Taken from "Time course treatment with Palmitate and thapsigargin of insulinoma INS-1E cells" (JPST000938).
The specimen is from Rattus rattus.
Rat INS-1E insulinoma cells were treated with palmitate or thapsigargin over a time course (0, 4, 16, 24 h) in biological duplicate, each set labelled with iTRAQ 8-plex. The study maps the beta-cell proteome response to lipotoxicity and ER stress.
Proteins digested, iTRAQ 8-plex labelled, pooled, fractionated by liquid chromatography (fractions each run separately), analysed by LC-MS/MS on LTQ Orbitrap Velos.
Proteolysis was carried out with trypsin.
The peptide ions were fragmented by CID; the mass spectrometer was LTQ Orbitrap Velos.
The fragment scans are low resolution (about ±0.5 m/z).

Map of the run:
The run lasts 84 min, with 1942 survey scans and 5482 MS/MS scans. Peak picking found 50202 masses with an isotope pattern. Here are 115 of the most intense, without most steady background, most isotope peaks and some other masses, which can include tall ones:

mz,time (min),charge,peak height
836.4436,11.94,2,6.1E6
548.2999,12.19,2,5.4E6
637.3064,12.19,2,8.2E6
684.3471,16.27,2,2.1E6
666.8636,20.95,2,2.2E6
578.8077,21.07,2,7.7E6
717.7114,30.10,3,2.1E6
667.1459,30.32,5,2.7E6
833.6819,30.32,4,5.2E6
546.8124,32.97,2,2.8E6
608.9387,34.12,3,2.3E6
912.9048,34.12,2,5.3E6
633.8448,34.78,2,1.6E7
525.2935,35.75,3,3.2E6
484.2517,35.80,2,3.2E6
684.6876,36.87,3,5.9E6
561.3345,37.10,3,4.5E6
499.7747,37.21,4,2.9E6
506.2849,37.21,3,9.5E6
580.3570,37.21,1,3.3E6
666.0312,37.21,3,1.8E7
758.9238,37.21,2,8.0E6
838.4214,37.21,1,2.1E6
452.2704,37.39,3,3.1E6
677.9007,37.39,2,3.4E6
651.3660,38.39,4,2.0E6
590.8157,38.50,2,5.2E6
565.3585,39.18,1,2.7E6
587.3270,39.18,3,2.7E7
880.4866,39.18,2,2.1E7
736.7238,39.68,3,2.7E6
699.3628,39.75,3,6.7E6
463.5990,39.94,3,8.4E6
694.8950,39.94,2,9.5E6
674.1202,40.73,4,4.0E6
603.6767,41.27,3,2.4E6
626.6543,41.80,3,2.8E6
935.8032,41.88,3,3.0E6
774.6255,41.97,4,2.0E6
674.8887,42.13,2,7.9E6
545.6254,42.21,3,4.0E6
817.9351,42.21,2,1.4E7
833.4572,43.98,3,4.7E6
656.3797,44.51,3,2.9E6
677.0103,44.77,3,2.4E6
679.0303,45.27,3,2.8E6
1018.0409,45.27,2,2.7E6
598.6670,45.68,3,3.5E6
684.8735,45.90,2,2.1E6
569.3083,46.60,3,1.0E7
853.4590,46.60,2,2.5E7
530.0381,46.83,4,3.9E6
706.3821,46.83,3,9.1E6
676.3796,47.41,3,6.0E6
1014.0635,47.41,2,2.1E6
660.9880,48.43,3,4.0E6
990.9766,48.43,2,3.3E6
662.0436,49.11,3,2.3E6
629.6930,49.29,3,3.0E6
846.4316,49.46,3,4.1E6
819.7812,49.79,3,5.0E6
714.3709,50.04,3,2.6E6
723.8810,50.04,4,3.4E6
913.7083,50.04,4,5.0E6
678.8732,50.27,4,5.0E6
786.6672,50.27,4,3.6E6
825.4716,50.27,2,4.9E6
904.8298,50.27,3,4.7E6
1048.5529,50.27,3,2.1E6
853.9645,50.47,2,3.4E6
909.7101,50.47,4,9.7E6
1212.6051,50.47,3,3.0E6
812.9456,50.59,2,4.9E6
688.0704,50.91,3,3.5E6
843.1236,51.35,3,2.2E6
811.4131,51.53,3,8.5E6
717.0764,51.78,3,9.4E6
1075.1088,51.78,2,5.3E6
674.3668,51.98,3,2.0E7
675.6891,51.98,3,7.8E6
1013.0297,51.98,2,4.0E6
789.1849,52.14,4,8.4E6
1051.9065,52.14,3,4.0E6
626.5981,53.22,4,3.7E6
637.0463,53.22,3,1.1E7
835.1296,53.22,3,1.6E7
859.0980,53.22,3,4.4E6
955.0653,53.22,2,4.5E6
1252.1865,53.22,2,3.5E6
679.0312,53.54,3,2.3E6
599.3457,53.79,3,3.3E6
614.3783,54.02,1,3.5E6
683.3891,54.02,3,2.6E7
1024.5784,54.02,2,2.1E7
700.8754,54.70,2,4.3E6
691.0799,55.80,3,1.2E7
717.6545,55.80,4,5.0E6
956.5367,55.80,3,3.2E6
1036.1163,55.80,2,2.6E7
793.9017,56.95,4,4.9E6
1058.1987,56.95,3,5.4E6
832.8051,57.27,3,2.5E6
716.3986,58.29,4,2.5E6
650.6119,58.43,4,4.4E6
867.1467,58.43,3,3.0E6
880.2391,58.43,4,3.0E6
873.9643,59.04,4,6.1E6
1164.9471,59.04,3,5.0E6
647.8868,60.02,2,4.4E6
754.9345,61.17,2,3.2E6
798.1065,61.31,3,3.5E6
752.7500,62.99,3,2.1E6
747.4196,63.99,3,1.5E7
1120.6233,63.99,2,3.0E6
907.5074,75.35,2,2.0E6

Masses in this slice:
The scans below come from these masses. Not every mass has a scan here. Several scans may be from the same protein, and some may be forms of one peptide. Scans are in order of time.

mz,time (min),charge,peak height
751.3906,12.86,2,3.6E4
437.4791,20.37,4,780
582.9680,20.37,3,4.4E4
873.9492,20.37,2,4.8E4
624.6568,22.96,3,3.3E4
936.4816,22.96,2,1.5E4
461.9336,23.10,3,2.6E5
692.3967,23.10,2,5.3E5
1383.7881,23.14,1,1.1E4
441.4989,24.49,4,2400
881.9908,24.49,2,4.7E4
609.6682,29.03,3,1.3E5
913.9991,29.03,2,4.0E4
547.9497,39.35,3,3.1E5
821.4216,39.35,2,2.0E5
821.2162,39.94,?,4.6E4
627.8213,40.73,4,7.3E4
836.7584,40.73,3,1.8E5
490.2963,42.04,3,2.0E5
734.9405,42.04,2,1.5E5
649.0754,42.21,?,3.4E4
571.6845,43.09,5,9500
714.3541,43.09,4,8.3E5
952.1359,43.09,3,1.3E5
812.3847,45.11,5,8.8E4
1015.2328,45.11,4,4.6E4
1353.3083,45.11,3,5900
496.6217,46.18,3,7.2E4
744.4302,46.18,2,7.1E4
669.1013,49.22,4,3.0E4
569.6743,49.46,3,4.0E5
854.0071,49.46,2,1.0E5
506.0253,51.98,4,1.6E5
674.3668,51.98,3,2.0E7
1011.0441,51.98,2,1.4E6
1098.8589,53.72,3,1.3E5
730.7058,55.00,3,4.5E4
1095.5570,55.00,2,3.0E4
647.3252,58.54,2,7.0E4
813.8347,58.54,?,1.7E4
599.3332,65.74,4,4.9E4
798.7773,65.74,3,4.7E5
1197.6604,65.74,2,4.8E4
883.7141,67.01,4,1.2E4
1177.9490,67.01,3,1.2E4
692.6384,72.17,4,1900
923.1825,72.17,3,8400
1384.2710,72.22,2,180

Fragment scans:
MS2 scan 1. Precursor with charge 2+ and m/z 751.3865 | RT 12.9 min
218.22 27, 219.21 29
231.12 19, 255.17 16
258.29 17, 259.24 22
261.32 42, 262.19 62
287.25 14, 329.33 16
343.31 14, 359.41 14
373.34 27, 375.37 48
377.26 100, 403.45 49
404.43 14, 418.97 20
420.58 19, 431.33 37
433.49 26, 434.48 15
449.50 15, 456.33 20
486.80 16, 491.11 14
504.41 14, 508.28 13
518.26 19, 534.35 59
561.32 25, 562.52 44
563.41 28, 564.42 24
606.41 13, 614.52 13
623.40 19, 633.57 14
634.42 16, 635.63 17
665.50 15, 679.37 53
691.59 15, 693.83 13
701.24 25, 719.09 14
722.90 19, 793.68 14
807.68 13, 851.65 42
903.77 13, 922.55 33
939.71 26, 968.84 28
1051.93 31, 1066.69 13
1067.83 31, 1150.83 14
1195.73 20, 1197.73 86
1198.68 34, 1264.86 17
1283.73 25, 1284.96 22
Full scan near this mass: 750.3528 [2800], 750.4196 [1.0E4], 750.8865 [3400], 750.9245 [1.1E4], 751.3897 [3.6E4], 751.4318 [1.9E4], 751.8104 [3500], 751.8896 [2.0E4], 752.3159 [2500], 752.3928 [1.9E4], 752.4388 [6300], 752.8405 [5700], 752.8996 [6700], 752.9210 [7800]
Likeliest peptide: (+304.21)-NDVC(+57.02)EEK(+304.21) (highly likely, 90%)
From: Zinc finger protein 609 (Zfp609, D4ACN4, Rattus norvegicus)
Explained peaks: b2 = 534.35, b5 = 922.55, y5 = 968.84, y1-H2O = 433.49, y3-H2O = 691.59, b3 = 633.57, b4 = 793.68, y6-NH3 = 1066.69

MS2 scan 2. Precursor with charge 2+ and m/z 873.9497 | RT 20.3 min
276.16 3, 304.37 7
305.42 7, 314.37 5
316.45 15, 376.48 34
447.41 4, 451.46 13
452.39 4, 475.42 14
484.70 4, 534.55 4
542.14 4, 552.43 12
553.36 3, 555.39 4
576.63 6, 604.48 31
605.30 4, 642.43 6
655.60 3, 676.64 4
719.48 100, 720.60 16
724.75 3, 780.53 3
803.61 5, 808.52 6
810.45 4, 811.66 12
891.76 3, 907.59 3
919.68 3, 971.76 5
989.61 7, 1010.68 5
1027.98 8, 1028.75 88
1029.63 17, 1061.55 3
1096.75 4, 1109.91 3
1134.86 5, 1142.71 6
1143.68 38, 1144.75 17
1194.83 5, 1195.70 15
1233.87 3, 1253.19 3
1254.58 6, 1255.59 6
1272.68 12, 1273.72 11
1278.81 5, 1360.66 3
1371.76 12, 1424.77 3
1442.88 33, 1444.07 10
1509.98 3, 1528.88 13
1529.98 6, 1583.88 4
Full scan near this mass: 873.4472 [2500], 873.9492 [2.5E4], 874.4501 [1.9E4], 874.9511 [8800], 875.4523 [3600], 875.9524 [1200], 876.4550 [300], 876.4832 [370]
Likeliest peptide: (+304.21)-AVEN(+0.98)GC(+57.02)C(+57.02)VTK(+304.21) (almost certain, 99%)
From: DNA (cytosine-5)-methyltransferase 3A (Dnmt3a, Q1LZ53, Rattus norvegicus)
Explained peaks: b4 = 719.48, y6 = 1028.75, y7 = 1143.68, b1 = 376.48, b3 = 604.48, y7 M+1 = 1144.75, y6 M+1 = 1029.63, b4 M+1 = 720.60, b8 = 1195.70, b2 = 475.42, y1 = 451.46, y2 = 552.43, y4 = 811.66, y9 = 1371.76, y8 = 1272.68, y8 M+1 = 1273.72, y8-NH3 = 1255.59, a3 = 576.63, y5 = 971.76, b9-H2O = 1278.81, y6-H2O = 1010.68, a2 = 447.41, y2-H2O = 534.55, y1 M+1 = 452.39, b3 M+1 = 605.30, y2 M+1 = 553.36, b6-NH3 = 919.68

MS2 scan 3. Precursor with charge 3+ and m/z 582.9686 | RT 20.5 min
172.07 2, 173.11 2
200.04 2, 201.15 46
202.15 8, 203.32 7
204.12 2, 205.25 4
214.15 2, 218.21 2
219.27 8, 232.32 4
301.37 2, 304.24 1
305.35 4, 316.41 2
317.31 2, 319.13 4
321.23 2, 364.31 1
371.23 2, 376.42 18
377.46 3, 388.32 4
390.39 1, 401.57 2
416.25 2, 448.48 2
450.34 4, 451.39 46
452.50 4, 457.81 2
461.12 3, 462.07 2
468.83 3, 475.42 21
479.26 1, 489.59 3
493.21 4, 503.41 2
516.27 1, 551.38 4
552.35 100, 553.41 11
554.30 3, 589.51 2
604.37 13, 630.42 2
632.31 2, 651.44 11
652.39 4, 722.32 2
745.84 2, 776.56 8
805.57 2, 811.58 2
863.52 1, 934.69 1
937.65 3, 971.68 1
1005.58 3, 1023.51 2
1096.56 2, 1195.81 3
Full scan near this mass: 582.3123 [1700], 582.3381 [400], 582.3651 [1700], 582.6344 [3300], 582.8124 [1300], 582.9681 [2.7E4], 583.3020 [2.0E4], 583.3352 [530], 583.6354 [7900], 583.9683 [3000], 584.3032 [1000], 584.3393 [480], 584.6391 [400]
The same neutral mass as scan 2, at another charge and at about the same time. Shared peaks include that scan's b1, b2, b3, b8, y1 and y2.
Likeliest peptide: (+304.21)-AVEN(+0.98)GC(+57.02)C(+57.02)VTK(+304.21) (highly likely, 95%)
From: DNA (cytosine-5)-methyltransferase 3A (Dnmt3a, Q1LZ53, Rattus norvegicus)
Explained peaks: y2 = 552.35, y1 = 451.39, b2 = 475.42, b1 = 376.42, b3 = 604.37, y2 M+1 = 553.41, y3 = 651.44, b5 = 776.56, y1 M+1 = 452.50, y3 M+1 = 652.39, b8 = 1195.81, b6²⁺ = 468.83, b1 M+1 = 377.46, b7 = 1096.56

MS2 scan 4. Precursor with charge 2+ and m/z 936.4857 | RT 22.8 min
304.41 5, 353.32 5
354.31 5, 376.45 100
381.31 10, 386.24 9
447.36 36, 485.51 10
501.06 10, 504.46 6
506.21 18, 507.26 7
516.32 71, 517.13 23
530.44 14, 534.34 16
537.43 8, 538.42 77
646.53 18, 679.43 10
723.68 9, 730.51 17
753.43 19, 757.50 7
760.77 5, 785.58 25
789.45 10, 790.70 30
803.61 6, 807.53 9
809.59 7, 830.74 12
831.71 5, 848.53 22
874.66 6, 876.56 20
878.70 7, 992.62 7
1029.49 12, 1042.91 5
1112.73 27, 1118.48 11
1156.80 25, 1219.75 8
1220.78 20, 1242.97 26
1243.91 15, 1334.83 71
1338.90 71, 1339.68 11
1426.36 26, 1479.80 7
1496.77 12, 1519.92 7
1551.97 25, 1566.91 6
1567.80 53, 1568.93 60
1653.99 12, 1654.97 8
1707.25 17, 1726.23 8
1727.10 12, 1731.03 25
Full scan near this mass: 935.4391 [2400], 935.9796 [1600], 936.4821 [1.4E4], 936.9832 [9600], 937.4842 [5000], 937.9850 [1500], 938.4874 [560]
Likeliest peptide: (+304.21)-AASPEAC(+57.02)EVDSK(+304.21) (highly likely, 95%)
From: ATP-dependent DNA helicase Q1 (Recql, Q6AYJ1, Rattus norvegicus)
Explained peaks: b1 = 376.45, y2 = 538.42, b3-H2O = 516.32, y9 = 1338.90, b10 = 1334.83, b2 = 447.36, y7 = 1112.73, b3-H2O M+1 = 517.13, b3 = 534.34, y11 = 1496.77, b9 = 1219.75, y11-NH3 = 1479.80, a6 = 803.61, b5 = 760.77

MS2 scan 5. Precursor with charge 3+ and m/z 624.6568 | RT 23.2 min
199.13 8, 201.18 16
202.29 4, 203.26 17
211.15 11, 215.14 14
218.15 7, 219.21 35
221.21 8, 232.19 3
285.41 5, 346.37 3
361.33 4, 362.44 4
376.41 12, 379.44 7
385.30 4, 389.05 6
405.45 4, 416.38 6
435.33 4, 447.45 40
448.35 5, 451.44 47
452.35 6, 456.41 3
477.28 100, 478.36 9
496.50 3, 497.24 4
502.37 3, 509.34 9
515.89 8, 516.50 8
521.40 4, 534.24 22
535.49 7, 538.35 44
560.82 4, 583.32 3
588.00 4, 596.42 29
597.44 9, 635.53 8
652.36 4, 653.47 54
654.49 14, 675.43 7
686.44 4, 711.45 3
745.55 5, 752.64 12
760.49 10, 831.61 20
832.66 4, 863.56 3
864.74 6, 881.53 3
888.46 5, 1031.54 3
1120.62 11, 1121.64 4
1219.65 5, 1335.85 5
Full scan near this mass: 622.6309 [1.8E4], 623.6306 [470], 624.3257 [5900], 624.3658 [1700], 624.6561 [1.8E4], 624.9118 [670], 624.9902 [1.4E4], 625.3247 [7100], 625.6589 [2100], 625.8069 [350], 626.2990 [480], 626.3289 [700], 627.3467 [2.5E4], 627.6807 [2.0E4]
Same neutral mass as scan 4, in a different charge state and at about the same time. Recurring here: scan 4's b1, b2, b3, b5, b9 and y2.
Likeliest peptide: (+304.21)-AASPEAC(+57.02)EVDSK(+304.21) (almost certain, 99%)
From: ATP-dependent DNA helicase Q1 (Recql, Q6AYJ1, Rattus norvegicus)
Explained peaks: y3 = 653.47, y1 = 451.44, y2 = 538.35, b2 = 447.45, b3 = 534.24, b6 = 831.61, y3 M+1 = 654.49, y4 = 752.64, b1 = 376.41, b8 = 1120.62, b5 = 760.49, y3-H2O = 635.53, b3-H2O = 516.50, b6²⁺ = 416.38, y1 M+1 = 452.35, b2 M+1 = 448.35, b9 = 1219.65, b6 M+1 = 832.66, b8 M+1 = 1121.64, b8²⁺ = 560.82, y5-H2O = 863.56, b11²⁺ = 711.45, b7²⁺ = 496.50, y5 = 881.53

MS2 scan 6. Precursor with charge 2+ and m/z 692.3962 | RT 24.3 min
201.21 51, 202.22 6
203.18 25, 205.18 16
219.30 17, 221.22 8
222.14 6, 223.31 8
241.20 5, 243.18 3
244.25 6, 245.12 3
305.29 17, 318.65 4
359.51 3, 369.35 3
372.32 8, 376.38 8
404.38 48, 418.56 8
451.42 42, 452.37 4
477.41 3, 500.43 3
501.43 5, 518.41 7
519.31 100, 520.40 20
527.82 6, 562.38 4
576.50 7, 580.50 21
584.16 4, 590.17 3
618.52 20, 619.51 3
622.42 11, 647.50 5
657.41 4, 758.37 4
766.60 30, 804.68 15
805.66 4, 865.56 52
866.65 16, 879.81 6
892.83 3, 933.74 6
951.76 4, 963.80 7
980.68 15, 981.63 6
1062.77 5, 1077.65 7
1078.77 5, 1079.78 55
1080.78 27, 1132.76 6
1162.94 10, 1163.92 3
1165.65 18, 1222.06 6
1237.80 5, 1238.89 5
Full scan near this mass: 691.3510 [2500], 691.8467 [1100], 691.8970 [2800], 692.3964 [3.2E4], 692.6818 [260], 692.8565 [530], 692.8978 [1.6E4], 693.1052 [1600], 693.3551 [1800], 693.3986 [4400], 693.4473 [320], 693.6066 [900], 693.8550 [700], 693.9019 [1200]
Likeliest peptide: (+304.21)-VDVGEEK(+304.21) (highly likely, 95%)
From: Cystatin-B (Cstb, P01041, Rattus norvegicus)
Explained peaks: b2 = 519.31, y5 = 865.56, b1 = 404.38, y1 = 451.42, y4 = 766.60, y2 = 580.50, b3 = 618.52, b2 M+1 = 520.40, y5 M+1 = 866.65, b5 = 804.68, y6 = 980.68, a1 = 376.38, b6 = 933.74, y6 M+1 = 981.63, a4 = 647.50, b2-H2O = 501.43, y2-H2O = 562.38, b5 M+1 = 805.66, y1 M+1 = 452.37, b3 M+1 = 619.51

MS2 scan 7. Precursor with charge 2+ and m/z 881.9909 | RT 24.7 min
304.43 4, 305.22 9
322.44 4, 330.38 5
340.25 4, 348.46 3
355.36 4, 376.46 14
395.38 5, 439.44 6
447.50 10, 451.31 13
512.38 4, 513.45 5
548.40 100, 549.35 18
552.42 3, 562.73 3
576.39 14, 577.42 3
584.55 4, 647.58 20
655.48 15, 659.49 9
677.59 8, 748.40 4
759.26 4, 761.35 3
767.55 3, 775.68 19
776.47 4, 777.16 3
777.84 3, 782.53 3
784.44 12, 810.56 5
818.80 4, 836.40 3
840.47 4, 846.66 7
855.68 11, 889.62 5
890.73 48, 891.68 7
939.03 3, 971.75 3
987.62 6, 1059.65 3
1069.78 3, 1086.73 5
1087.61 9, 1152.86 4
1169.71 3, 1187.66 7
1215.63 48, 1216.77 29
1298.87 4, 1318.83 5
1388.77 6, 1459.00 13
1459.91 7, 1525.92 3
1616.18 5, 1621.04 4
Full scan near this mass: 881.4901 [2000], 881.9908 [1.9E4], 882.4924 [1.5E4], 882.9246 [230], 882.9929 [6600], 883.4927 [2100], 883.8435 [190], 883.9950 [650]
Likeliest peptide: (+304.21)-AAEAQDPVEPK(+304.21) (almost certain, 99%)
From: G/T mismatch-specific thymine DNA glycosylase (Tdg, A0A096MK32, Rattus norvegicus)
Explained peaks: y2 or a3 = 548.40, b6 = 890.73, b9 = 1215.63, b9 M+1 = 1216.77, b4 = 647.58, b5 = 775.68, b1 = 376.46, b3 = 576.39, y1 = 451.31, y5-H2O = 855.68, b2 = 447.50, y3 = 677.59, b6 M+1 = 891.68, b7 = 987.62, b8 = 1086.73, y9-H2O = 1298.87, b3 M+1 = 577.42, b8-NH3 = 1069.78, a1 = 348.46, y8-H2O = 1169.71, y6-NH3 = 971.75

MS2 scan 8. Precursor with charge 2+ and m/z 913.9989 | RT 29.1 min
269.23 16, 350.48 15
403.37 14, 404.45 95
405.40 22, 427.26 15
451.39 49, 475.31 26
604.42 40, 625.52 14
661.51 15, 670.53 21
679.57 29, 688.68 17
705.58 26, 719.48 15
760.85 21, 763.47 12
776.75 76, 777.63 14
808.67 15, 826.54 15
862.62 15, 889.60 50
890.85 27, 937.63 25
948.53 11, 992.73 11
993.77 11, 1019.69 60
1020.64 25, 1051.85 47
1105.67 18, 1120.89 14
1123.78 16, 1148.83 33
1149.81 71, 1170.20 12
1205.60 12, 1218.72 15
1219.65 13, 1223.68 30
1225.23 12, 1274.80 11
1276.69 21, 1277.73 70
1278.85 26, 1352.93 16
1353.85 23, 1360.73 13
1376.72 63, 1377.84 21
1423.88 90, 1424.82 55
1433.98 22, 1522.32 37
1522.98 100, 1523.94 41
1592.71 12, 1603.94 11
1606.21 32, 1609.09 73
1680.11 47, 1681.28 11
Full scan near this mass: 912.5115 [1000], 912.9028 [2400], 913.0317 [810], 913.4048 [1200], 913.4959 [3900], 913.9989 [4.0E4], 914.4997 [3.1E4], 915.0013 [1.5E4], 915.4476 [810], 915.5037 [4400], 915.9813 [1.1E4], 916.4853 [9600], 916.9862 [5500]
Likeliest peptide: (+304.21)-VAETANEEEVK(+304.21) (almost certain, 99%)
From: ATP-binding cassette sub-family E member 1 (Abce1, A6IYH8, Rattus norvegicus)
Explained peaks: b1 = 404.45, y10 = 1423.88, b5 = 776.75, b9 = 1277.73, b10 = 1376.72, b7 = 1019.69, y10 M+1 = 1424.82, y1 = 451.39, y6 = 1051.85, b3 = 604.42, b8 = 1148.83, y8 = 1223.68, y3 = 679.57, b4 = 705.58, b9 M+1 = 1278.85, b2 = 475.31, b7 M+1 = 1020.64, y5 = 937.63, b1 M+1 = 405.40, b10 M+1 = 1377.84, y7-NH3 = 1105.67, y9 = 1352.93, y4 = 808.67, y3-H2O = 661.51, a6 = 862.62, b5 M+1 = 777.63

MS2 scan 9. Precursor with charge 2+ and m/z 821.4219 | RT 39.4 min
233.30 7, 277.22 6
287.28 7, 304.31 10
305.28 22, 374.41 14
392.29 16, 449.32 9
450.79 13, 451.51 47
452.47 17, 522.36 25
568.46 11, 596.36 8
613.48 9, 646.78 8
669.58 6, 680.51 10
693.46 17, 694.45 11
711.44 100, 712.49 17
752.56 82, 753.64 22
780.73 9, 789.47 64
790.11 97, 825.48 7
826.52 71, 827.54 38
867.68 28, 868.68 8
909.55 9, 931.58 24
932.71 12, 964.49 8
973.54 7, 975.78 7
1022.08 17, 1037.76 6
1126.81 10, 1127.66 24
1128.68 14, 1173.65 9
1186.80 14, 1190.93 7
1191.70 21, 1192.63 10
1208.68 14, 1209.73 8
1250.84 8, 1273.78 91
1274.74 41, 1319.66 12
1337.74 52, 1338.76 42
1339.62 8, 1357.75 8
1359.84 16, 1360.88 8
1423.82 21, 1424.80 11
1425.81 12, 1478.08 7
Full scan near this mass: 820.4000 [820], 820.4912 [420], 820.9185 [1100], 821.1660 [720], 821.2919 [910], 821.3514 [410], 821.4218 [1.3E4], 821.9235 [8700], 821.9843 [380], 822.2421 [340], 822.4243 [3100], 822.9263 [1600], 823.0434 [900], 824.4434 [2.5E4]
Likeliest peptide: (+304.21)-SGFDDM(+15.99)FAK(+304.21) (almost certain, 99%)
From: E3 SUMO-protein ligase RanBP2 (Ranbp2, A0A8I5YC36, Rattus norvegicus)
Explained peaks: b4 = 711.44, b5 = 826.52, y1 = 451.51, b5 M+1 = 827.54, y2 = 522.36, y5 = 931.58, b8 = 1191.70, b4 M+1 = 712.49, y1 M+1 = 452.47, b4-H2O = 693.46, b1 = 392.29, y5 M+1 = 932.71, a3 = 568.46, b8 M+1 = 1192.63, b8-H2O = 1173.65, b2 = 449.32, y8 = 1250.84, b3 = 596.36, b6 = 973.54, y3 = 669.58

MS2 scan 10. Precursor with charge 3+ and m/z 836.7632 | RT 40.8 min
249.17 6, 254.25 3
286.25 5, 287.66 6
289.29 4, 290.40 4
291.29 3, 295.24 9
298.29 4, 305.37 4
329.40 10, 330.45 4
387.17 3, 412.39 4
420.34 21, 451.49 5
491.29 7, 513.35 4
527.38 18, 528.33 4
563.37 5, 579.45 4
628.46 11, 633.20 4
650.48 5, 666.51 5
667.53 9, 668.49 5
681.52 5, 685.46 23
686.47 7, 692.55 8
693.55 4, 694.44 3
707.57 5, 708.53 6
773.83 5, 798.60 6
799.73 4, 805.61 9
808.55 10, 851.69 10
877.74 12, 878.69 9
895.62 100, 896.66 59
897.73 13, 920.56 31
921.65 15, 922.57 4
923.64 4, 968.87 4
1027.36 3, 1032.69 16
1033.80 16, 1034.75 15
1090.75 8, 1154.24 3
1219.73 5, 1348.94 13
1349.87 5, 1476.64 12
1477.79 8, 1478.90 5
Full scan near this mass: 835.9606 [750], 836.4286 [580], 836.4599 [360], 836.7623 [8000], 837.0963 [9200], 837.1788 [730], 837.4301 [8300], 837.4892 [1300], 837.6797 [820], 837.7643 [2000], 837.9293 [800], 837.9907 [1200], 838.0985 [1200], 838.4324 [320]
Likeliest peptide: (+304.21)-DASGGIDLGEEQHPLGTPTPGR (highly likely, 90%)
From: Bromodomain adjacent to zinc finger domain protein 2B (Baz2b, A0A0G2K175, Rattus norvegicus)
Explained peaks: y9 = 895.62, y9 M+1 = 896.66, b7 = 920.56, y7 = 685.46, b1 = 420.34, y5 = 527.38, y10 = 1032.69, b7 M+1 = 921.65, b11 = 1348.94, y6 = 628.46, y3 = 329.40, y7-H2O or y20-H2O³⁺ = 667.53, b6 = 805.61, b5 = 692.55, b2 = 491.29, y7 M+1 = 686.47, y8 = 798.60, b11 M+1 = 1349.87, b10 = 1219.73, y5 M+1 = 528.33, b5 M+1 = 693.55, y4-H2O = 412.39

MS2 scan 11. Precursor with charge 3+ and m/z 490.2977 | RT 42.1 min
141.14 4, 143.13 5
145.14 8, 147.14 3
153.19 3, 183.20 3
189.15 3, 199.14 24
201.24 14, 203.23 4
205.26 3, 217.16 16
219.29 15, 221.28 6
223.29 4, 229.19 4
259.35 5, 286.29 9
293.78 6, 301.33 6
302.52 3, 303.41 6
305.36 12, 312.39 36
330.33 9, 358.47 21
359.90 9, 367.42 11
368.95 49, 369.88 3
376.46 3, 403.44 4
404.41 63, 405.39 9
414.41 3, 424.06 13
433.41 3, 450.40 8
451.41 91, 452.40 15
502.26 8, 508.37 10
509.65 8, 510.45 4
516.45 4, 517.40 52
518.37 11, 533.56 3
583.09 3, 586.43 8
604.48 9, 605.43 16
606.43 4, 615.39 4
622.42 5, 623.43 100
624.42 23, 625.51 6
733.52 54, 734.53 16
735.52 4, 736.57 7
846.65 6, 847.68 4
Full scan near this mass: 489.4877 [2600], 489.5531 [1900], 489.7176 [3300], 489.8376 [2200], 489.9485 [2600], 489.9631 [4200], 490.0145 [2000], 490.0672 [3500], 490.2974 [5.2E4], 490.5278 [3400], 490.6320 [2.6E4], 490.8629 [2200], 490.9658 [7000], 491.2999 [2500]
Likeliest peptide: (+304.21)-VISELN(+0.98)GK(+304.21) (almost certain, 99%)
From: Large ribosomal subunit protein P2 (Rplp2, P02401, Rattus norvegicus)
Explained peaks: y3 = 623.43, y1 = 451.41, b1 = 404.41, b4 = 733.52, b2 = 517.40, y4²⁺ = 368.95, y3²⁺ = 312.39, y3 M+1 = 624.42, b4-H2O²⁺ = 358.47, y3-H2O = 605.43, b4 M+1 = 734.53, y1 M+1 = 452.40, b5²⁺ = 424.06, b2 M+1 = 518.37, b4²⁺ = 367.42, y2 = 508.37, b1 M+1 = 405.39, b3 = 604.48, b3-H2O = 586.43, y4 = 736.57, b5 = 846.65, b5 M+1 = 847.68, y7²⁺ = 533.56, a1 = 376.46

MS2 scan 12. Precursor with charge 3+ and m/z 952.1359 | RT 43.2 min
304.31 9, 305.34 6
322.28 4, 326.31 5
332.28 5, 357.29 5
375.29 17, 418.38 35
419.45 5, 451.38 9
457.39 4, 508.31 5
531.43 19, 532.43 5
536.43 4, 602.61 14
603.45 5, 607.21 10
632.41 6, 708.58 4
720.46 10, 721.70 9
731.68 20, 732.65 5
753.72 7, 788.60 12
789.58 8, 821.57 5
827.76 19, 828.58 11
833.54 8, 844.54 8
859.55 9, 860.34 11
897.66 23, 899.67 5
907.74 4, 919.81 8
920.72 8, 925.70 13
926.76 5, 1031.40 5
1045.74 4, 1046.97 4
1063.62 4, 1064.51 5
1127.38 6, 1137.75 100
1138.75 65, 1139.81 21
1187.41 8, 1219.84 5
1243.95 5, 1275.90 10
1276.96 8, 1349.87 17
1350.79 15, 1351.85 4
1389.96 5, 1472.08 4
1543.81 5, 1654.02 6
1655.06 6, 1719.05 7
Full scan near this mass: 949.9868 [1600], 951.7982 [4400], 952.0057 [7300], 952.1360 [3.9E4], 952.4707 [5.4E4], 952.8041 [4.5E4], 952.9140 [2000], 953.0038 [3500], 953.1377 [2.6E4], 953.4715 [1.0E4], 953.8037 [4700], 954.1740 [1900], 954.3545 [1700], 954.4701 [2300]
Likeliest peptide: (+304.21)-LLAEGHPDPDAELQRM(+15.99)EQEAER (almost certain, 99%)
From: RNA-binding protein 25 (Rbm25, A0A8I6GMR5, Rattus norvegicus)
Explained peaks: b8 = 1137.75, b8 M+1 = 1138.75, b1 = 418.38, a6 = 897.66, b4 = 731.68, b2 = 531.43, b19³⁺ = 827.76, y3 = 375.29, b10 = 1349.87, b10 M+1 = 1350.79, b3 = 602.61, b6 = 925.70, b5 = 788.60, y14²⁺ = 859.55, y2 = 304.31, b5 M+1 = 789.58, y12²⁺ = 753.72, y5 = 632.41, y19²⁺ = 1127.38, b2 M+1 = 532.43, b4 M+1 = 732.65, y8 = 1064.51, y3-H2O = 357.29, b6 M+1 = 926.76, b1 M+1 = 419.45, b3 M+1 = 603.45, b6-H2O = 907.74

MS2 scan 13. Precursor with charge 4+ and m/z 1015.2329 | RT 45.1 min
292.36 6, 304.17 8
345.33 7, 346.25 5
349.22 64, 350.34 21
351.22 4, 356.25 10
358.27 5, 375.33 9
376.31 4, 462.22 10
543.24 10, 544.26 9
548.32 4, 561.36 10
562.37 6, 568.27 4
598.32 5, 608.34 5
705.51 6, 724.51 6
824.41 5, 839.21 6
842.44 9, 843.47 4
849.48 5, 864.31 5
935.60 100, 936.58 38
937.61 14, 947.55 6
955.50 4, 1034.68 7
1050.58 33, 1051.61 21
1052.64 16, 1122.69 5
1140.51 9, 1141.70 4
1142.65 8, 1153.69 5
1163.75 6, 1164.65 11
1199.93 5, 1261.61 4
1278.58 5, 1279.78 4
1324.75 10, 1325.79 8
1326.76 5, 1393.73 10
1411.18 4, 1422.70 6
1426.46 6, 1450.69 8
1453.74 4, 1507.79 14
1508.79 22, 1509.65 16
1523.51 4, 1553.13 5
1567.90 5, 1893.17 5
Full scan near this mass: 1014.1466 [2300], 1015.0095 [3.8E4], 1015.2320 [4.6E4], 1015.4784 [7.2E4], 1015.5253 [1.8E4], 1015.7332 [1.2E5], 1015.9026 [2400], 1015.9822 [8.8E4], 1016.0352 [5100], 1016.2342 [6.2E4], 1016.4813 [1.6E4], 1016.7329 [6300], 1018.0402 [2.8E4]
Likeliest peptide: HGGYQPSDEHK(+304.21)TDLNPDNLQGGDDLDPNYVLSSR (highly likely, 90%)
From: Creatine kinase B-type (Ckb, P07335, Rattus norvegicus)
Explained peaks: y8 = 935.60, y3 = 349.22, y8 M+1 = 936.58, y9 = 1050.58, y3 M+1 = 350.34, y9 M+1 = 1051.61, y14 = 1507.79, y12 = 1393.73, y4 = 462.22, y5 = 561.36, b5 = 543.24, b8 = 842.44, y28³⁺ = 1140.51, y13 = 1450.69, y21-H2O²⁺ = 1142.65, y6 = 724.51, y10 = 1163.75, b8-H2O = 824.41, y11 = 1278.58, b8 M+1 = 843.47, y11 M+1 = 1279.78, y11-NH3 = 1261.61

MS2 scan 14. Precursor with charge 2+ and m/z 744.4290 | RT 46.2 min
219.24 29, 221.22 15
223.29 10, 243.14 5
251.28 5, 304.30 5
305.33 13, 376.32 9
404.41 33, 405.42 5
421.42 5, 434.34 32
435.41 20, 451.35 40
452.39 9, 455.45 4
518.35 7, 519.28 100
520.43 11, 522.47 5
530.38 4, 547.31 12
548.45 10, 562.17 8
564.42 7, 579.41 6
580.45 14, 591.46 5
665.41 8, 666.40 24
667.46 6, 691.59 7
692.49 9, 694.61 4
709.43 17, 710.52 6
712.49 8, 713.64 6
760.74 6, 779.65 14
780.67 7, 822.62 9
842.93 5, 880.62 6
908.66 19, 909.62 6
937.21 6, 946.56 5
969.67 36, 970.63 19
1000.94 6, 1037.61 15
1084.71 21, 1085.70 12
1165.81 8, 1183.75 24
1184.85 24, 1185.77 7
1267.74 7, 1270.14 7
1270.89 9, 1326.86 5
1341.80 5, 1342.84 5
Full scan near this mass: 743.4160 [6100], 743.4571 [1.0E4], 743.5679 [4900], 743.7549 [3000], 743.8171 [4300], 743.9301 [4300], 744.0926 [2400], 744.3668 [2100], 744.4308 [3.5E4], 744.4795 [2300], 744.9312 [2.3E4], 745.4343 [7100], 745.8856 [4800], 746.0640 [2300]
Likeliest peptide: (+304.21)-VDFIEEK(+304.21) (almost certain, 99%)
From: Mitochondrial ribosomal protein L39 (Mrpl39, A0A8I6A9P7, Rattus norvegicus)
Explained peaks: b2 = 519.28, y1 = 451.35, y5 = 969.67, b1 = 404.41, y1-NH3 = 434.34, b3 = 666.40, y6 = 1084.71, b5 = 908.66, y5 M+1 = 970.63, y3 = 709.43, b6 = 1037.61, y2 = 580.45, b4 = 779.65, y6 M+1 = 1085.70, b2 M+1 = 520.43, y1 M+1 = 452.39, y4 = 822.62, y3-NH3 = 692.49, a1 = 376.32, b4 M+1 = 780.67, y3-H2O = 691.59, b3 M+1 = 667.46, a5 = 880.62, y3 M+1 = 710.52, b5 M+1 = 909.62, b1 M+1 = 405.42

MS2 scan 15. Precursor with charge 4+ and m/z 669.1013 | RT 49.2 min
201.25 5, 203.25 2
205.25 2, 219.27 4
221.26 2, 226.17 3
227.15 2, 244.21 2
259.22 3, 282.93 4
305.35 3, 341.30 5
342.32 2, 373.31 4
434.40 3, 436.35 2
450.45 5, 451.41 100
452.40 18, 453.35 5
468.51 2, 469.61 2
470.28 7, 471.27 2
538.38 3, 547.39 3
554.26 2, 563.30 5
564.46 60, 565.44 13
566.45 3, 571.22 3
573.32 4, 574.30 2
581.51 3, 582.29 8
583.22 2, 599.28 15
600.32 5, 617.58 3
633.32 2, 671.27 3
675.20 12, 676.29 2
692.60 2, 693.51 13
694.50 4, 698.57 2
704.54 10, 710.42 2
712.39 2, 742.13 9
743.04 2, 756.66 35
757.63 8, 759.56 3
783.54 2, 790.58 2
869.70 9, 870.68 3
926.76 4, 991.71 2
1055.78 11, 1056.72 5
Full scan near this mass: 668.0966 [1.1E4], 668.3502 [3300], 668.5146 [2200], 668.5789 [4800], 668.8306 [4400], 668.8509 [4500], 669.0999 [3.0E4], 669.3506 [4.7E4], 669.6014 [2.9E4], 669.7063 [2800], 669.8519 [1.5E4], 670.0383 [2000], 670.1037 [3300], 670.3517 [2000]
Likeliest peptide: (+304.21)-YSLDISHIDYPENEEIK(+304.21) (almost certain, 99%)
From: WD repeat domain 11 (Wdr11, A0A8I6ACB1, Rattus norvegicus)
Explained peaks: y1 = 451.41, y2 = 564.46, b10²⁺ = 756.66, y1 M+1 = 452.40, y3 = 693.51, y2 M+1 = 565.44, b9²⁺ = 675.20, b15²⁺ = 1055.78, b12²⁺ = 869.70, y3 M+1 = 694.50, b8²⁺ = 617.58, y2-NH3 = 547.39, b1 = 468.51, b4 = 783.54

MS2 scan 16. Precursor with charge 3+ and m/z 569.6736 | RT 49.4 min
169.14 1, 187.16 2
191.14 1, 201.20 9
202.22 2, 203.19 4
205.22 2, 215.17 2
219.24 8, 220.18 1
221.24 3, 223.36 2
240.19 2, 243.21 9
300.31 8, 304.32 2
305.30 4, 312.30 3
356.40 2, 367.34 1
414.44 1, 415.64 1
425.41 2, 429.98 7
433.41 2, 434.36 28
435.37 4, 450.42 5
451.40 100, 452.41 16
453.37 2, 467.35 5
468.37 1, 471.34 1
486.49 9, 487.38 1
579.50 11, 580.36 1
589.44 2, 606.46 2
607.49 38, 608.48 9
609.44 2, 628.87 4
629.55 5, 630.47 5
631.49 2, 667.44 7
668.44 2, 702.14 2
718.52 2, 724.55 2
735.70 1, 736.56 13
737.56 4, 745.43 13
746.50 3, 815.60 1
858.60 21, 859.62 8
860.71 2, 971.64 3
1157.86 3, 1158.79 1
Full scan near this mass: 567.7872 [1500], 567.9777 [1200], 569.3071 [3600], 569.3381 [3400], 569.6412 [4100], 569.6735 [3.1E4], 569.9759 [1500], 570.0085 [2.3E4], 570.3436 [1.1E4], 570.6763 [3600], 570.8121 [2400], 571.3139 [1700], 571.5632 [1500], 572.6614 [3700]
Likeliest peptide: (+304.21)-EPVDIIEGVK(+304.21) (almost certain, 99%)
From: Succinate--CoA ligase [ADP-forming] subunit beta, mitochondrial (Sucla2, A0A8I6A1U8, Rattus norvegicus)
Explained peaks: y1 = 451.40, y3 = 607.49, b1 = 434.36, b5 = 858.60, y1 M+1 = 452.41, y4 = 736.56, b4 = 745.43, b8²⁺ = 579.50, y3 M+1 = 608.48, b6²⁺ = 486.49, b5 M+1 = 859.62, b5²⁺ = 429.98, b3 = 630.47, b1 M+1 = 435.37, y4 M+1 = 737.56, b6 = 971.64, b4 M+1 = 746.50, b8 = 1157.86, y4-H2O = 718.52, y5²⁺ = 425.41, b3 M+1 = 631.49

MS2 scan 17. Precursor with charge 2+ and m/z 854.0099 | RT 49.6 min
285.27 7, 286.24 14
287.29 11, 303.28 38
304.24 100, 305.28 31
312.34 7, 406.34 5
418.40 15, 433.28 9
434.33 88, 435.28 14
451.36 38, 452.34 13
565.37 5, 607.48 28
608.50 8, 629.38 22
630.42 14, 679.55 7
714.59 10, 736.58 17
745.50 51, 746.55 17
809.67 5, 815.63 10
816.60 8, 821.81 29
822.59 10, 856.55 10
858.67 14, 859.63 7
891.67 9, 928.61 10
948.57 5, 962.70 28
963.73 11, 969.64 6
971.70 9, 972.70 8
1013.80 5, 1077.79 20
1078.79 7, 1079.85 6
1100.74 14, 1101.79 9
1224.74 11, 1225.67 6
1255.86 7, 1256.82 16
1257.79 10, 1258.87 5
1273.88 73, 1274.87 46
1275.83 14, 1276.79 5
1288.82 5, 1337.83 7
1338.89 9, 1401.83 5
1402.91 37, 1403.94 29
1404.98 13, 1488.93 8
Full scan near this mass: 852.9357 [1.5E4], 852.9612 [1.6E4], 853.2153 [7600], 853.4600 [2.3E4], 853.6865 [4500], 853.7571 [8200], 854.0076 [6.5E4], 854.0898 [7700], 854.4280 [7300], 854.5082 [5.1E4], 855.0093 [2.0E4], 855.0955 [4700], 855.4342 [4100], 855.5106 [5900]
Same neutral mass as scan 16, in a different charge state and at about the same time. Shared peaks include scan 16's b1, b4, b5, b6, y1, y3 and y4.
Likeliest peptide: (+304.21)-EPVDIIEGVK(+304.21) (almost certain, 99%)
From: Succinate--CoA ligase [ADP-forming] subunit beta, mitochondrial (Sucla2, A0A8I6A1U8, Rattus norvegicus)
Explained peaks: b1 = 434.33, y9 = 1273.88, b4 = 745.50, y9 M+1 = 1274.87, y1 = 451.36, y3 = 607.48, y6 = 962.70, y7 = 1077.79, b4 M+1 = 746.55, y4 = 736.58, b9 = 1256.82, b1 M+1 = 435.28, b7 = 1100.74, b5 = 858.67, y1 M+1 = 452.34, y6 M+1 = 963.73, b9 M+1 = 1257.79, b7 M+1 = 1101.79, b6 = 971.70, y3 M+1 = 608.50, y9-H2O = 1255.86, y7 M+1 = 1078.79, b5 M+1 = 859.63, a1 = 406.34

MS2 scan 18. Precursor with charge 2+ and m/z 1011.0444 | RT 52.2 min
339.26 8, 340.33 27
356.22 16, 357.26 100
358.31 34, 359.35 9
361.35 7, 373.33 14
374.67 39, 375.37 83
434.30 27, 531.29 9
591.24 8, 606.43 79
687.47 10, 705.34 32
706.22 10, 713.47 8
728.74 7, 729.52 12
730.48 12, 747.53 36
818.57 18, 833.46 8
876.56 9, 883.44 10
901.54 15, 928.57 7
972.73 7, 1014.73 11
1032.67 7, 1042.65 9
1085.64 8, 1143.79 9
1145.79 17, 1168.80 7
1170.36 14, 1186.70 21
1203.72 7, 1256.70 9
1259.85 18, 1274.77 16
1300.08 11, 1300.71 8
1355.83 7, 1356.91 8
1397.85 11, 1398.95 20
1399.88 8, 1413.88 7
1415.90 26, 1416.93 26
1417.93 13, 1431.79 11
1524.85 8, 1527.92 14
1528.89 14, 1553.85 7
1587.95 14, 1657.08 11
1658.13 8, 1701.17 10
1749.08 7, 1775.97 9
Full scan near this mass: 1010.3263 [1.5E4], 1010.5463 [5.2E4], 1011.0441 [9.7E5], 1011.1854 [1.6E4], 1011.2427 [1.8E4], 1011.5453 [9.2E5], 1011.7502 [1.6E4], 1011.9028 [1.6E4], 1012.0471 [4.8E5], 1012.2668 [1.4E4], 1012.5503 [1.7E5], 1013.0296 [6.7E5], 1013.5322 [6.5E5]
Likeliest peptide: (+304.21)-EGDVLTLLESEREAR (almost certain, 99%)
From: Small ribosomal subunit protein eS28 (Rps28, P62859, Rattus norvegicus)
Explained peaks: y3-H2O = 357.26, y3 = 375.37, b3 = 606.43, y6 = 747.53, y3-H2O M+1 = 358.31, b4 = 705.34, b1 = 434.30, y12 = 1415.90, y12 M+1 = 1416.93, y10-NH3 = 1186.70, y12-NH3 = 1398.95, b5 = 818.57, b8 = 1145.79, b9 = 1274.77, b6-H2O = 901.54, y14 = 1587.95, y6-NH3 = 730.48, y6-H2O = 729.52, b7-H2O = 1014.73, y12-H2O = 1397.85, b4 M+1 = 706.22, b4-H2O = 687.47, y7 = 876.56, y4 = 531.29, b13 = 1775.97, y9-NH3 = 1085.64, y12-NH3 M+1 = 1399.88, b7 = 1032.67, y10 = 1203.72

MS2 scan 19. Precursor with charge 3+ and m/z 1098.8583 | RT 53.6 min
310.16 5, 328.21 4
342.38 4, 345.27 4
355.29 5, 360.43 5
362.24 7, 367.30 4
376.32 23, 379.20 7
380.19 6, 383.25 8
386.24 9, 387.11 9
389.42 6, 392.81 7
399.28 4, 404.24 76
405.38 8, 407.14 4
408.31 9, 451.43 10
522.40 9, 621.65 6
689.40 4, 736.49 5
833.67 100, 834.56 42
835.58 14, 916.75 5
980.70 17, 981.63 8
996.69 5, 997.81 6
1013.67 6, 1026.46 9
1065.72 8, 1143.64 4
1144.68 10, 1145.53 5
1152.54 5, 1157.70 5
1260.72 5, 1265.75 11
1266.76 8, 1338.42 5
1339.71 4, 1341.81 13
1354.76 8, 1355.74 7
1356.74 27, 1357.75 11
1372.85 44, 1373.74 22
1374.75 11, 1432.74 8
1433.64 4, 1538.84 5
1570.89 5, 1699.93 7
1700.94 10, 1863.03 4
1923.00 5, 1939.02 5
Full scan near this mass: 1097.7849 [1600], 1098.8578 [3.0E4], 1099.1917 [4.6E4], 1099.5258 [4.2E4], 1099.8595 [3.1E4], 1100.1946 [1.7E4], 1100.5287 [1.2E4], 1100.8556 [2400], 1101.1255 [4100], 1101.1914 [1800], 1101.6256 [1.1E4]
Likeliest peptide: (+304.21)-VLYC(+57.02)GVC(+57.02)SLP(+15.99)TEYC(+57.02)EYM(+15.99)PDVAK(+304.21) (more likely than not, 70%)
From: Density-regulated protein (Denr, B0BNB2, Rattus norvegicus), if the peptide is right
Explained peaks: y5 = 833.67, b1 = 404.24, y5 M+1 = 834.56, b9 = 1356.74, a1 = 376.32, y6 = 980.70, b9 M+1 = 1357.75, y1 = 451.43, y14²⁺ = 1026.46, y2 = 522.40, b1 M+1 = 405.38, y9 = 1432.74, y6 M+1 = 981.63, b12 = 1699.93, y3 = 621.65, y13 = 1939.02, b11 = 1570.89, b6 = 996.69, y4 = 736.49, y7 = 1143.64, y9 M+1 = 1433.64, b13 = 1863.03

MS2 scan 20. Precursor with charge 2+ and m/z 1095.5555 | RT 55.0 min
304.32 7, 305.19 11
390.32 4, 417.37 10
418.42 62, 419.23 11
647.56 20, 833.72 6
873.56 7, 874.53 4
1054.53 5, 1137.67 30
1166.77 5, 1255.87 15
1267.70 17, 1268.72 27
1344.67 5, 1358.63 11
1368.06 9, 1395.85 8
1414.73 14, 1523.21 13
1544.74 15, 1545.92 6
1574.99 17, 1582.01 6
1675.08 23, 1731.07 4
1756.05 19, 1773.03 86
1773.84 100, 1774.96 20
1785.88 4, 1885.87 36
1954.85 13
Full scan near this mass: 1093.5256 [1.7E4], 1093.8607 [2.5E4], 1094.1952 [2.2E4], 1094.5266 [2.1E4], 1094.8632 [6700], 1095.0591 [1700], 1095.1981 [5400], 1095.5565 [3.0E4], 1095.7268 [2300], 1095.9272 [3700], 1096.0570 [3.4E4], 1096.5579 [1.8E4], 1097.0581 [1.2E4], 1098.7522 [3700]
Likeliest peptide: (+304.21)-IPTC(+57.02)FTLYQDEITER (almost certain, 99%)
From: Autophagy protein 5 (Atg5, Q3MQ06, Rattus norvegicus)
Explained peaks: y14 M+1 = 1773.84, y14 = 1773.03, b1 = 418.42, b7 = 1137.67, y5 = 647.56, y14-NH3 = 1756.05, y12 = 1574.99, y10 = 1267.70, y11 = 1414.73, b1 M+1 = 419.23, y2 = 304.32, y7-NH3 = 873.56, y9 = 1166.77, y7-NH3 M+1 = 874.53, b12 = 1785.88, a1 = 390.32

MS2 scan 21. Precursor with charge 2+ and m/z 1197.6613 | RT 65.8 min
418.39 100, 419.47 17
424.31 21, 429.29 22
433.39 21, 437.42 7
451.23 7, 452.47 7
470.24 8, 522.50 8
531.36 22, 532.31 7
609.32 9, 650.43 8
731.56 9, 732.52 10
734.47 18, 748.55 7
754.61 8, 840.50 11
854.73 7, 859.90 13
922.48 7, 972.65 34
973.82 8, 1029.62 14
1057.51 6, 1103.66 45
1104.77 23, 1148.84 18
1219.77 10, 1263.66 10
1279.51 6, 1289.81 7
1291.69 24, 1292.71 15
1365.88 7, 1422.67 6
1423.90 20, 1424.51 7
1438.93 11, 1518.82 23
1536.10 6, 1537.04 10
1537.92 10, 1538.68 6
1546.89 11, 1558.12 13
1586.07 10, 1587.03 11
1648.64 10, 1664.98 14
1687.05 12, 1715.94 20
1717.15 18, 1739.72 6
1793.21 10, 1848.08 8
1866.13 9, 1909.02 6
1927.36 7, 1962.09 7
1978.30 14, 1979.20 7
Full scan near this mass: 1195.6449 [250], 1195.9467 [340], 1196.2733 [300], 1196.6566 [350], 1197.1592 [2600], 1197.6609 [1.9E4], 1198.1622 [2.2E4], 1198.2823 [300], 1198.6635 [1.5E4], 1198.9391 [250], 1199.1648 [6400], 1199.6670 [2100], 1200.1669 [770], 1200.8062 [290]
Likeliest peptide: (+304.21)-LLAEQLGFDFFEASAK(+304.21) (almost certain, 99%)
From: Ras-related protein Rab-3B (Rab3b, Q63941, Rattus norvegicus)
Explained peaks: b1 = 418.39, y7 = 1103.66, b6 = 972.65, b9 = 1291.69, y7 M+1 = 1104.77, y11-NH3 = 1518.82, b2 = 531.36, y1-H2O = 433.39, b1 M+1 = 419.47, b9 M+1 = 1292.71, b7 = 1029.62, b11 M+1 = 1587.03, b10 = 1438.93, b11 = 1586.07, b4 = 731.56, y3 = 609.32, b6 M+1 = 973.82, y2 = 522.50, y1 = 451.23, b2 M+1 = 532.31, y9 = 1365.88, y10 = 1422.67, y11 = 1536.10

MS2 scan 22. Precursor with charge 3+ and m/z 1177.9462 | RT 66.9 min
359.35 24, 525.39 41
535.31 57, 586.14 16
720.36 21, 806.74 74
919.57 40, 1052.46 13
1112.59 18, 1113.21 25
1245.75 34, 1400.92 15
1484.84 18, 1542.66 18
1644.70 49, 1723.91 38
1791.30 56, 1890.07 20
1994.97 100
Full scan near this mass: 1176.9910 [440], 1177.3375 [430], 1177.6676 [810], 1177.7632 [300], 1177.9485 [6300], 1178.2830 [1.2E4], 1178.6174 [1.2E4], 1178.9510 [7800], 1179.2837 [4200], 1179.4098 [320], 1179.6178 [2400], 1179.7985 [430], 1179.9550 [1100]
Likeliest peptide: (+304.21)-ETVATLSQIPVSIFVTGDSGNGM(+15.99)SSFINALR (highly likely, 90%)
From: Immunity-related GTPase family M protein (Irgm, Q6AYC2, Rattus norvegicus)
Explained peaks: b5 = 806.74, b2 = 535.31, b14 = 1791.30, b6 = 919.57, y3 = 359.35, b15 = 1890.07, y14 = 1484.84, y5 = 586.14

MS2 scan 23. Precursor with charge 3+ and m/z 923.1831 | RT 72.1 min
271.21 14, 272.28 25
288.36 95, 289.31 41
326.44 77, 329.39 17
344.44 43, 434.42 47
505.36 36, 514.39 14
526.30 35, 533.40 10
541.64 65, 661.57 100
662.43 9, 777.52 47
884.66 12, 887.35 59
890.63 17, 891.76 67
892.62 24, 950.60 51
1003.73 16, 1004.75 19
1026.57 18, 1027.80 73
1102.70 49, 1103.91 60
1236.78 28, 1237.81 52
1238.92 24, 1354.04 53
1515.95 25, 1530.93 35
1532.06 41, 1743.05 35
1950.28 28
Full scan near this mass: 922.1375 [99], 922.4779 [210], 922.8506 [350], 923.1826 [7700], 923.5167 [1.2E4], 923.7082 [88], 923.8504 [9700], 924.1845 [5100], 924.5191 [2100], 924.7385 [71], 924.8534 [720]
Likeliest peptide: (+304.21)-EVPIFLVSNLDPLLHDFPELR (almost certain, 99%)
From: Immunity-related GTPase family M protein (Irgm, Q6AYC2, Rattus norvegicus)
Explained peaks: y5 = 661.57, y2 = 288.36, b7 = 1102.70, b1 = 434.42, b11 = 1532.06, a2 = 505.36, y10 = 1236.78, y8 = 1026.57, b5 = 890.63, b6 = 1003.73, y4 = 514.39, b2 = 533.40, y5 M+1 = 662.43

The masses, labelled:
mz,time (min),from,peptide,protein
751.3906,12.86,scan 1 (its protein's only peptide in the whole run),(+304.21)-NDVC(+57.02)EEK(+304.21),Zfp609 (rests on one peptide)
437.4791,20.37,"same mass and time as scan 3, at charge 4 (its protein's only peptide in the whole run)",(+304.21)-AVEN(+0.98)GC(+57.02)C(+57.02)VTK(+304.21),Dnmt3a (rests on one peptide)
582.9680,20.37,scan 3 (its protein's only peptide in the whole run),(+304.21)-AVEN(+0.98)GC(+57.02)C(+57.02)VTK(+304.21),Dnmt3a (rests on one peptide)
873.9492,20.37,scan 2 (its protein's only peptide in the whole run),(+304.21)-AVEN(+0.98)GC(+57.02)C(+57.02)VTK(+304.21),Dnmt3a (rests on one peptide)
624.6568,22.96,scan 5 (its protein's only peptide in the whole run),(+304.21)-AASPEAC(+57.02)EVDSK(+304.21),Recql (rests on one peptide)
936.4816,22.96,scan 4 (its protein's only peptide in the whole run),(+304.21)-AASPEAC(+57.02)EVDSK(+304.21),Recql (rests on one peptide)
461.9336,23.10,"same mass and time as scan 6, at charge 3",(+304.21)-VDVGEEK(+304.21),Cstb
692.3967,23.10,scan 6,(+304.21)-VDVGEEK(+304.21),Cstb
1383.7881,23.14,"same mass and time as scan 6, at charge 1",(+304.21)-VDVGEEK(+304.21),Cstb
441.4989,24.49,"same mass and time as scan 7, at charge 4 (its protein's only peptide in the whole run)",(+304.21)-AAEAQDPVEPK(+304.21),Tdg (rests on one peptide)
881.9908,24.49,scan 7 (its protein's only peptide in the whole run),(+304.21)-AAEAQDPVEPK(+304.21),Tdg (rests on one peptide)
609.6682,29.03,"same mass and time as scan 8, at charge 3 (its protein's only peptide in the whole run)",(+304.21)-VAETANEEEVK(+304.21),Abce1 (rests on one peptide)
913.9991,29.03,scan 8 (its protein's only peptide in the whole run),(+304.21)-VAETANEEEVK(+304.21),Abce1 (rests on one peptide)
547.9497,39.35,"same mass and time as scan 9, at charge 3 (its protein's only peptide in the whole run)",(+304.21)-SGFDDM(+15.99)FAK(+304.21),Ranbp2 (rests on one peptide)
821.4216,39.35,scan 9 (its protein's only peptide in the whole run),(+304.21)-SGFDDM(+15.99)FAK(+304.21),Ranbp2 (rests on one peptide)
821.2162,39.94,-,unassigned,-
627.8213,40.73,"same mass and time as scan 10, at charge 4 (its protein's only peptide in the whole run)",(+304.21)-DASGGIDLGEEQHPLGTPTPGR,Baz2b (rests on one peptide)
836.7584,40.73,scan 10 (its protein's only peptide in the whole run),(+304.21)-DASGGIDLGEEQHPLGTPTPGR,Baz2b (rests on one peptide)
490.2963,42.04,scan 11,(+304.21)-VISELN(+0.98)GK(+304.21),Rplp2
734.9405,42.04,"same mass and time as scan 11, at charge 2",(+304.21)-VISELN(+0.98)GK(+304.21),Rplp2
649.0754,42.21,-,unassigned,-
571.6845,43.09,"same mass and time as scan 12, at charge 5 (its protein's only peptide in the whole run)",(+304.21)-LLAEGHPDPDAELQRM(+15.99)EQEAER,Rbm25 (rests on one peptide)
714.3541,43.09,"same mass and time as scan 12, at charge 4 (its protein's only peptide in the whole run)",(+304.21)-LLAEGHPDPDAELQRM(+15.99)EQEAER,Rbm25 (rests on one peptide)
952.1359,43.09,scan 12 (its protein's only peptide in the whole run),(+304.21)-LLAEGHPDPDAELQRM(+15.99)EQEAER,Rbm25 (rests on one peptide)
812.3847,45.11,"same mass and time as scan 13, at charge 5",HGGYQPSDEHK(+304.21)TDLNPDNLQGGDDLDPNYVLSSR,Ckb
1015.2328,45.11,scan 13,HGGYQPSDEHK(+304.21)TDLNPDNLQGGDDLDPNYVLSSR,Ckb
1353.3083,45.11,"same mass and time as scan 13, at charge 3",HGGYQPSDEHK(+304.21)TDLNPDNLQGGDDLDPNYVLSSR,Ckb
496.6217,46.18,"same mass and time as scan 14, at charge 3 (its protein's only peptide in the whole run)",(+304.21)-VDFIEEK(+304.21),Mrpl39 (rests on one peptide)
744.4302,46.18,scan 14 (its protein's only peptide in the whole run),(+304.21)-VDFIEEK(+304.21),Mrpl39 (rests on one peptide)
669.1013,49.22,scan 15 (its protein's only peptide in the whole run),(+304.21)-YSLDISHIDYPENEEIK(+304.21),Wdr11 (rests on one peptide)
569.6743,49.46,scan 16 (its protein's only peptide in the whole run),(+304.21)-EPVDIIEGVK(+304.21),Sucla2 (rests on one peptide)
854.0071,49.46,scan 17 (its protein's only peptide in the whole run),(+304.21)-EPVDIIEGVK(+304.21),Sucla2 (rests on one peptide)
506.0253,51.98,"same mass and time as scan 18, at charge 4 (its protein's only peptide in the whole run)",(+304.21)-EGDVLTLLESEREAR,Rps28 (rests on one peptide)
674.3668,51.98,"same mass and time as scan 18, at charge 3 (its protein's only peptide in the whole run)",(+304.21)-EGDVLTLLESEREAR,Rps28 (rests on one peptide)
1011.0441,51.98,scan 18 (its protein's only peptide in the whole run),(+304.21)-EGDVLTLLESEREAR,Rps28 (rests on one peptide)
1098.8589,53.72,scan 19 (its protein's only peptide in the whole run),(+304.21)-VLYC(+57.02)GVC(+57.02)SLP(+15.99)TEYC(+57.02)EYM(+15.99)PDVAK(+304.21) (uncertain),"Denr, if the peptide is right (rests on one peptide)"
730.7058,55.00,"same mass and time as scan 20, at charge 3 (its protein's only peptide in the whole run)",(+304.21)-IPTC(+57.02)FTLYQDEITER,Atg5 (rests on one peptide)
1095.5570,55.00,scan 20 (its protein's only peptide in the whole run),(+304.21)-IPTC(+57.02)FTLYQDEITER,Atg5 (rests on one peptide)
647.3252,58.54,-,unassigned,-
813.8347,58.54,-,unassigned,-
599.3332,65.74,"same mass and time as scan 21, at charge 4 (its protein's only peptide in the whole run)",(+304.21)-LLAEQLGFDFFEASAK(+304.21),Rab3b (rests on one peptide)
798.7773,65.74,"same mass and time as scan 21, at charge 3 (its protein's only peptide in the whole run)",(+304.21)-LLAEQLGFDFFEASAK(+304.21),Rab3b (rests on one peptide)
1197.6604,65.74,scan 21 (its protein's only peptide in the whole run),(+304.21)-LLAEQLGFDFFEASAK(+304.21),Rab3b (rests on one peptide)
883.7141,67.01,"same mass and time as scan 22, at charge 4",(+304.21)-ETVATLSQIPVSIFVTGDSGNGM(+15.99)SSFINALR,Irgm
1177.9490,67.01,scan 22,(+304.21)-ETVATLSQIPVSIFVTGDSGNGM(+15.99)SSFINALR,Irgm
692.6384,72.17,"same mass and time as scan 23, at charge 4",(+304.21)-EVPIFLVSNLDPLLHDFPELR,Irgm
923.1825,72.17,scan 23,(+304.21)-EVPIFLVSNLDPLLHDFPELR,Irgm
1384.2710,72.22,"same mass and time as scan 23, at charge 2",(+304.21)-EVPIFLVSNLDPLLHDFPELR,Irgm

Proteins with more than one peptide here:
- Scans 22 and 23: 2 peptides of Immunity-related GTPase family M protein (Irgm, Q6AYC2, Rattus norvegicus). These scans cover residues 69-99 and 227-247 of its 411 residues.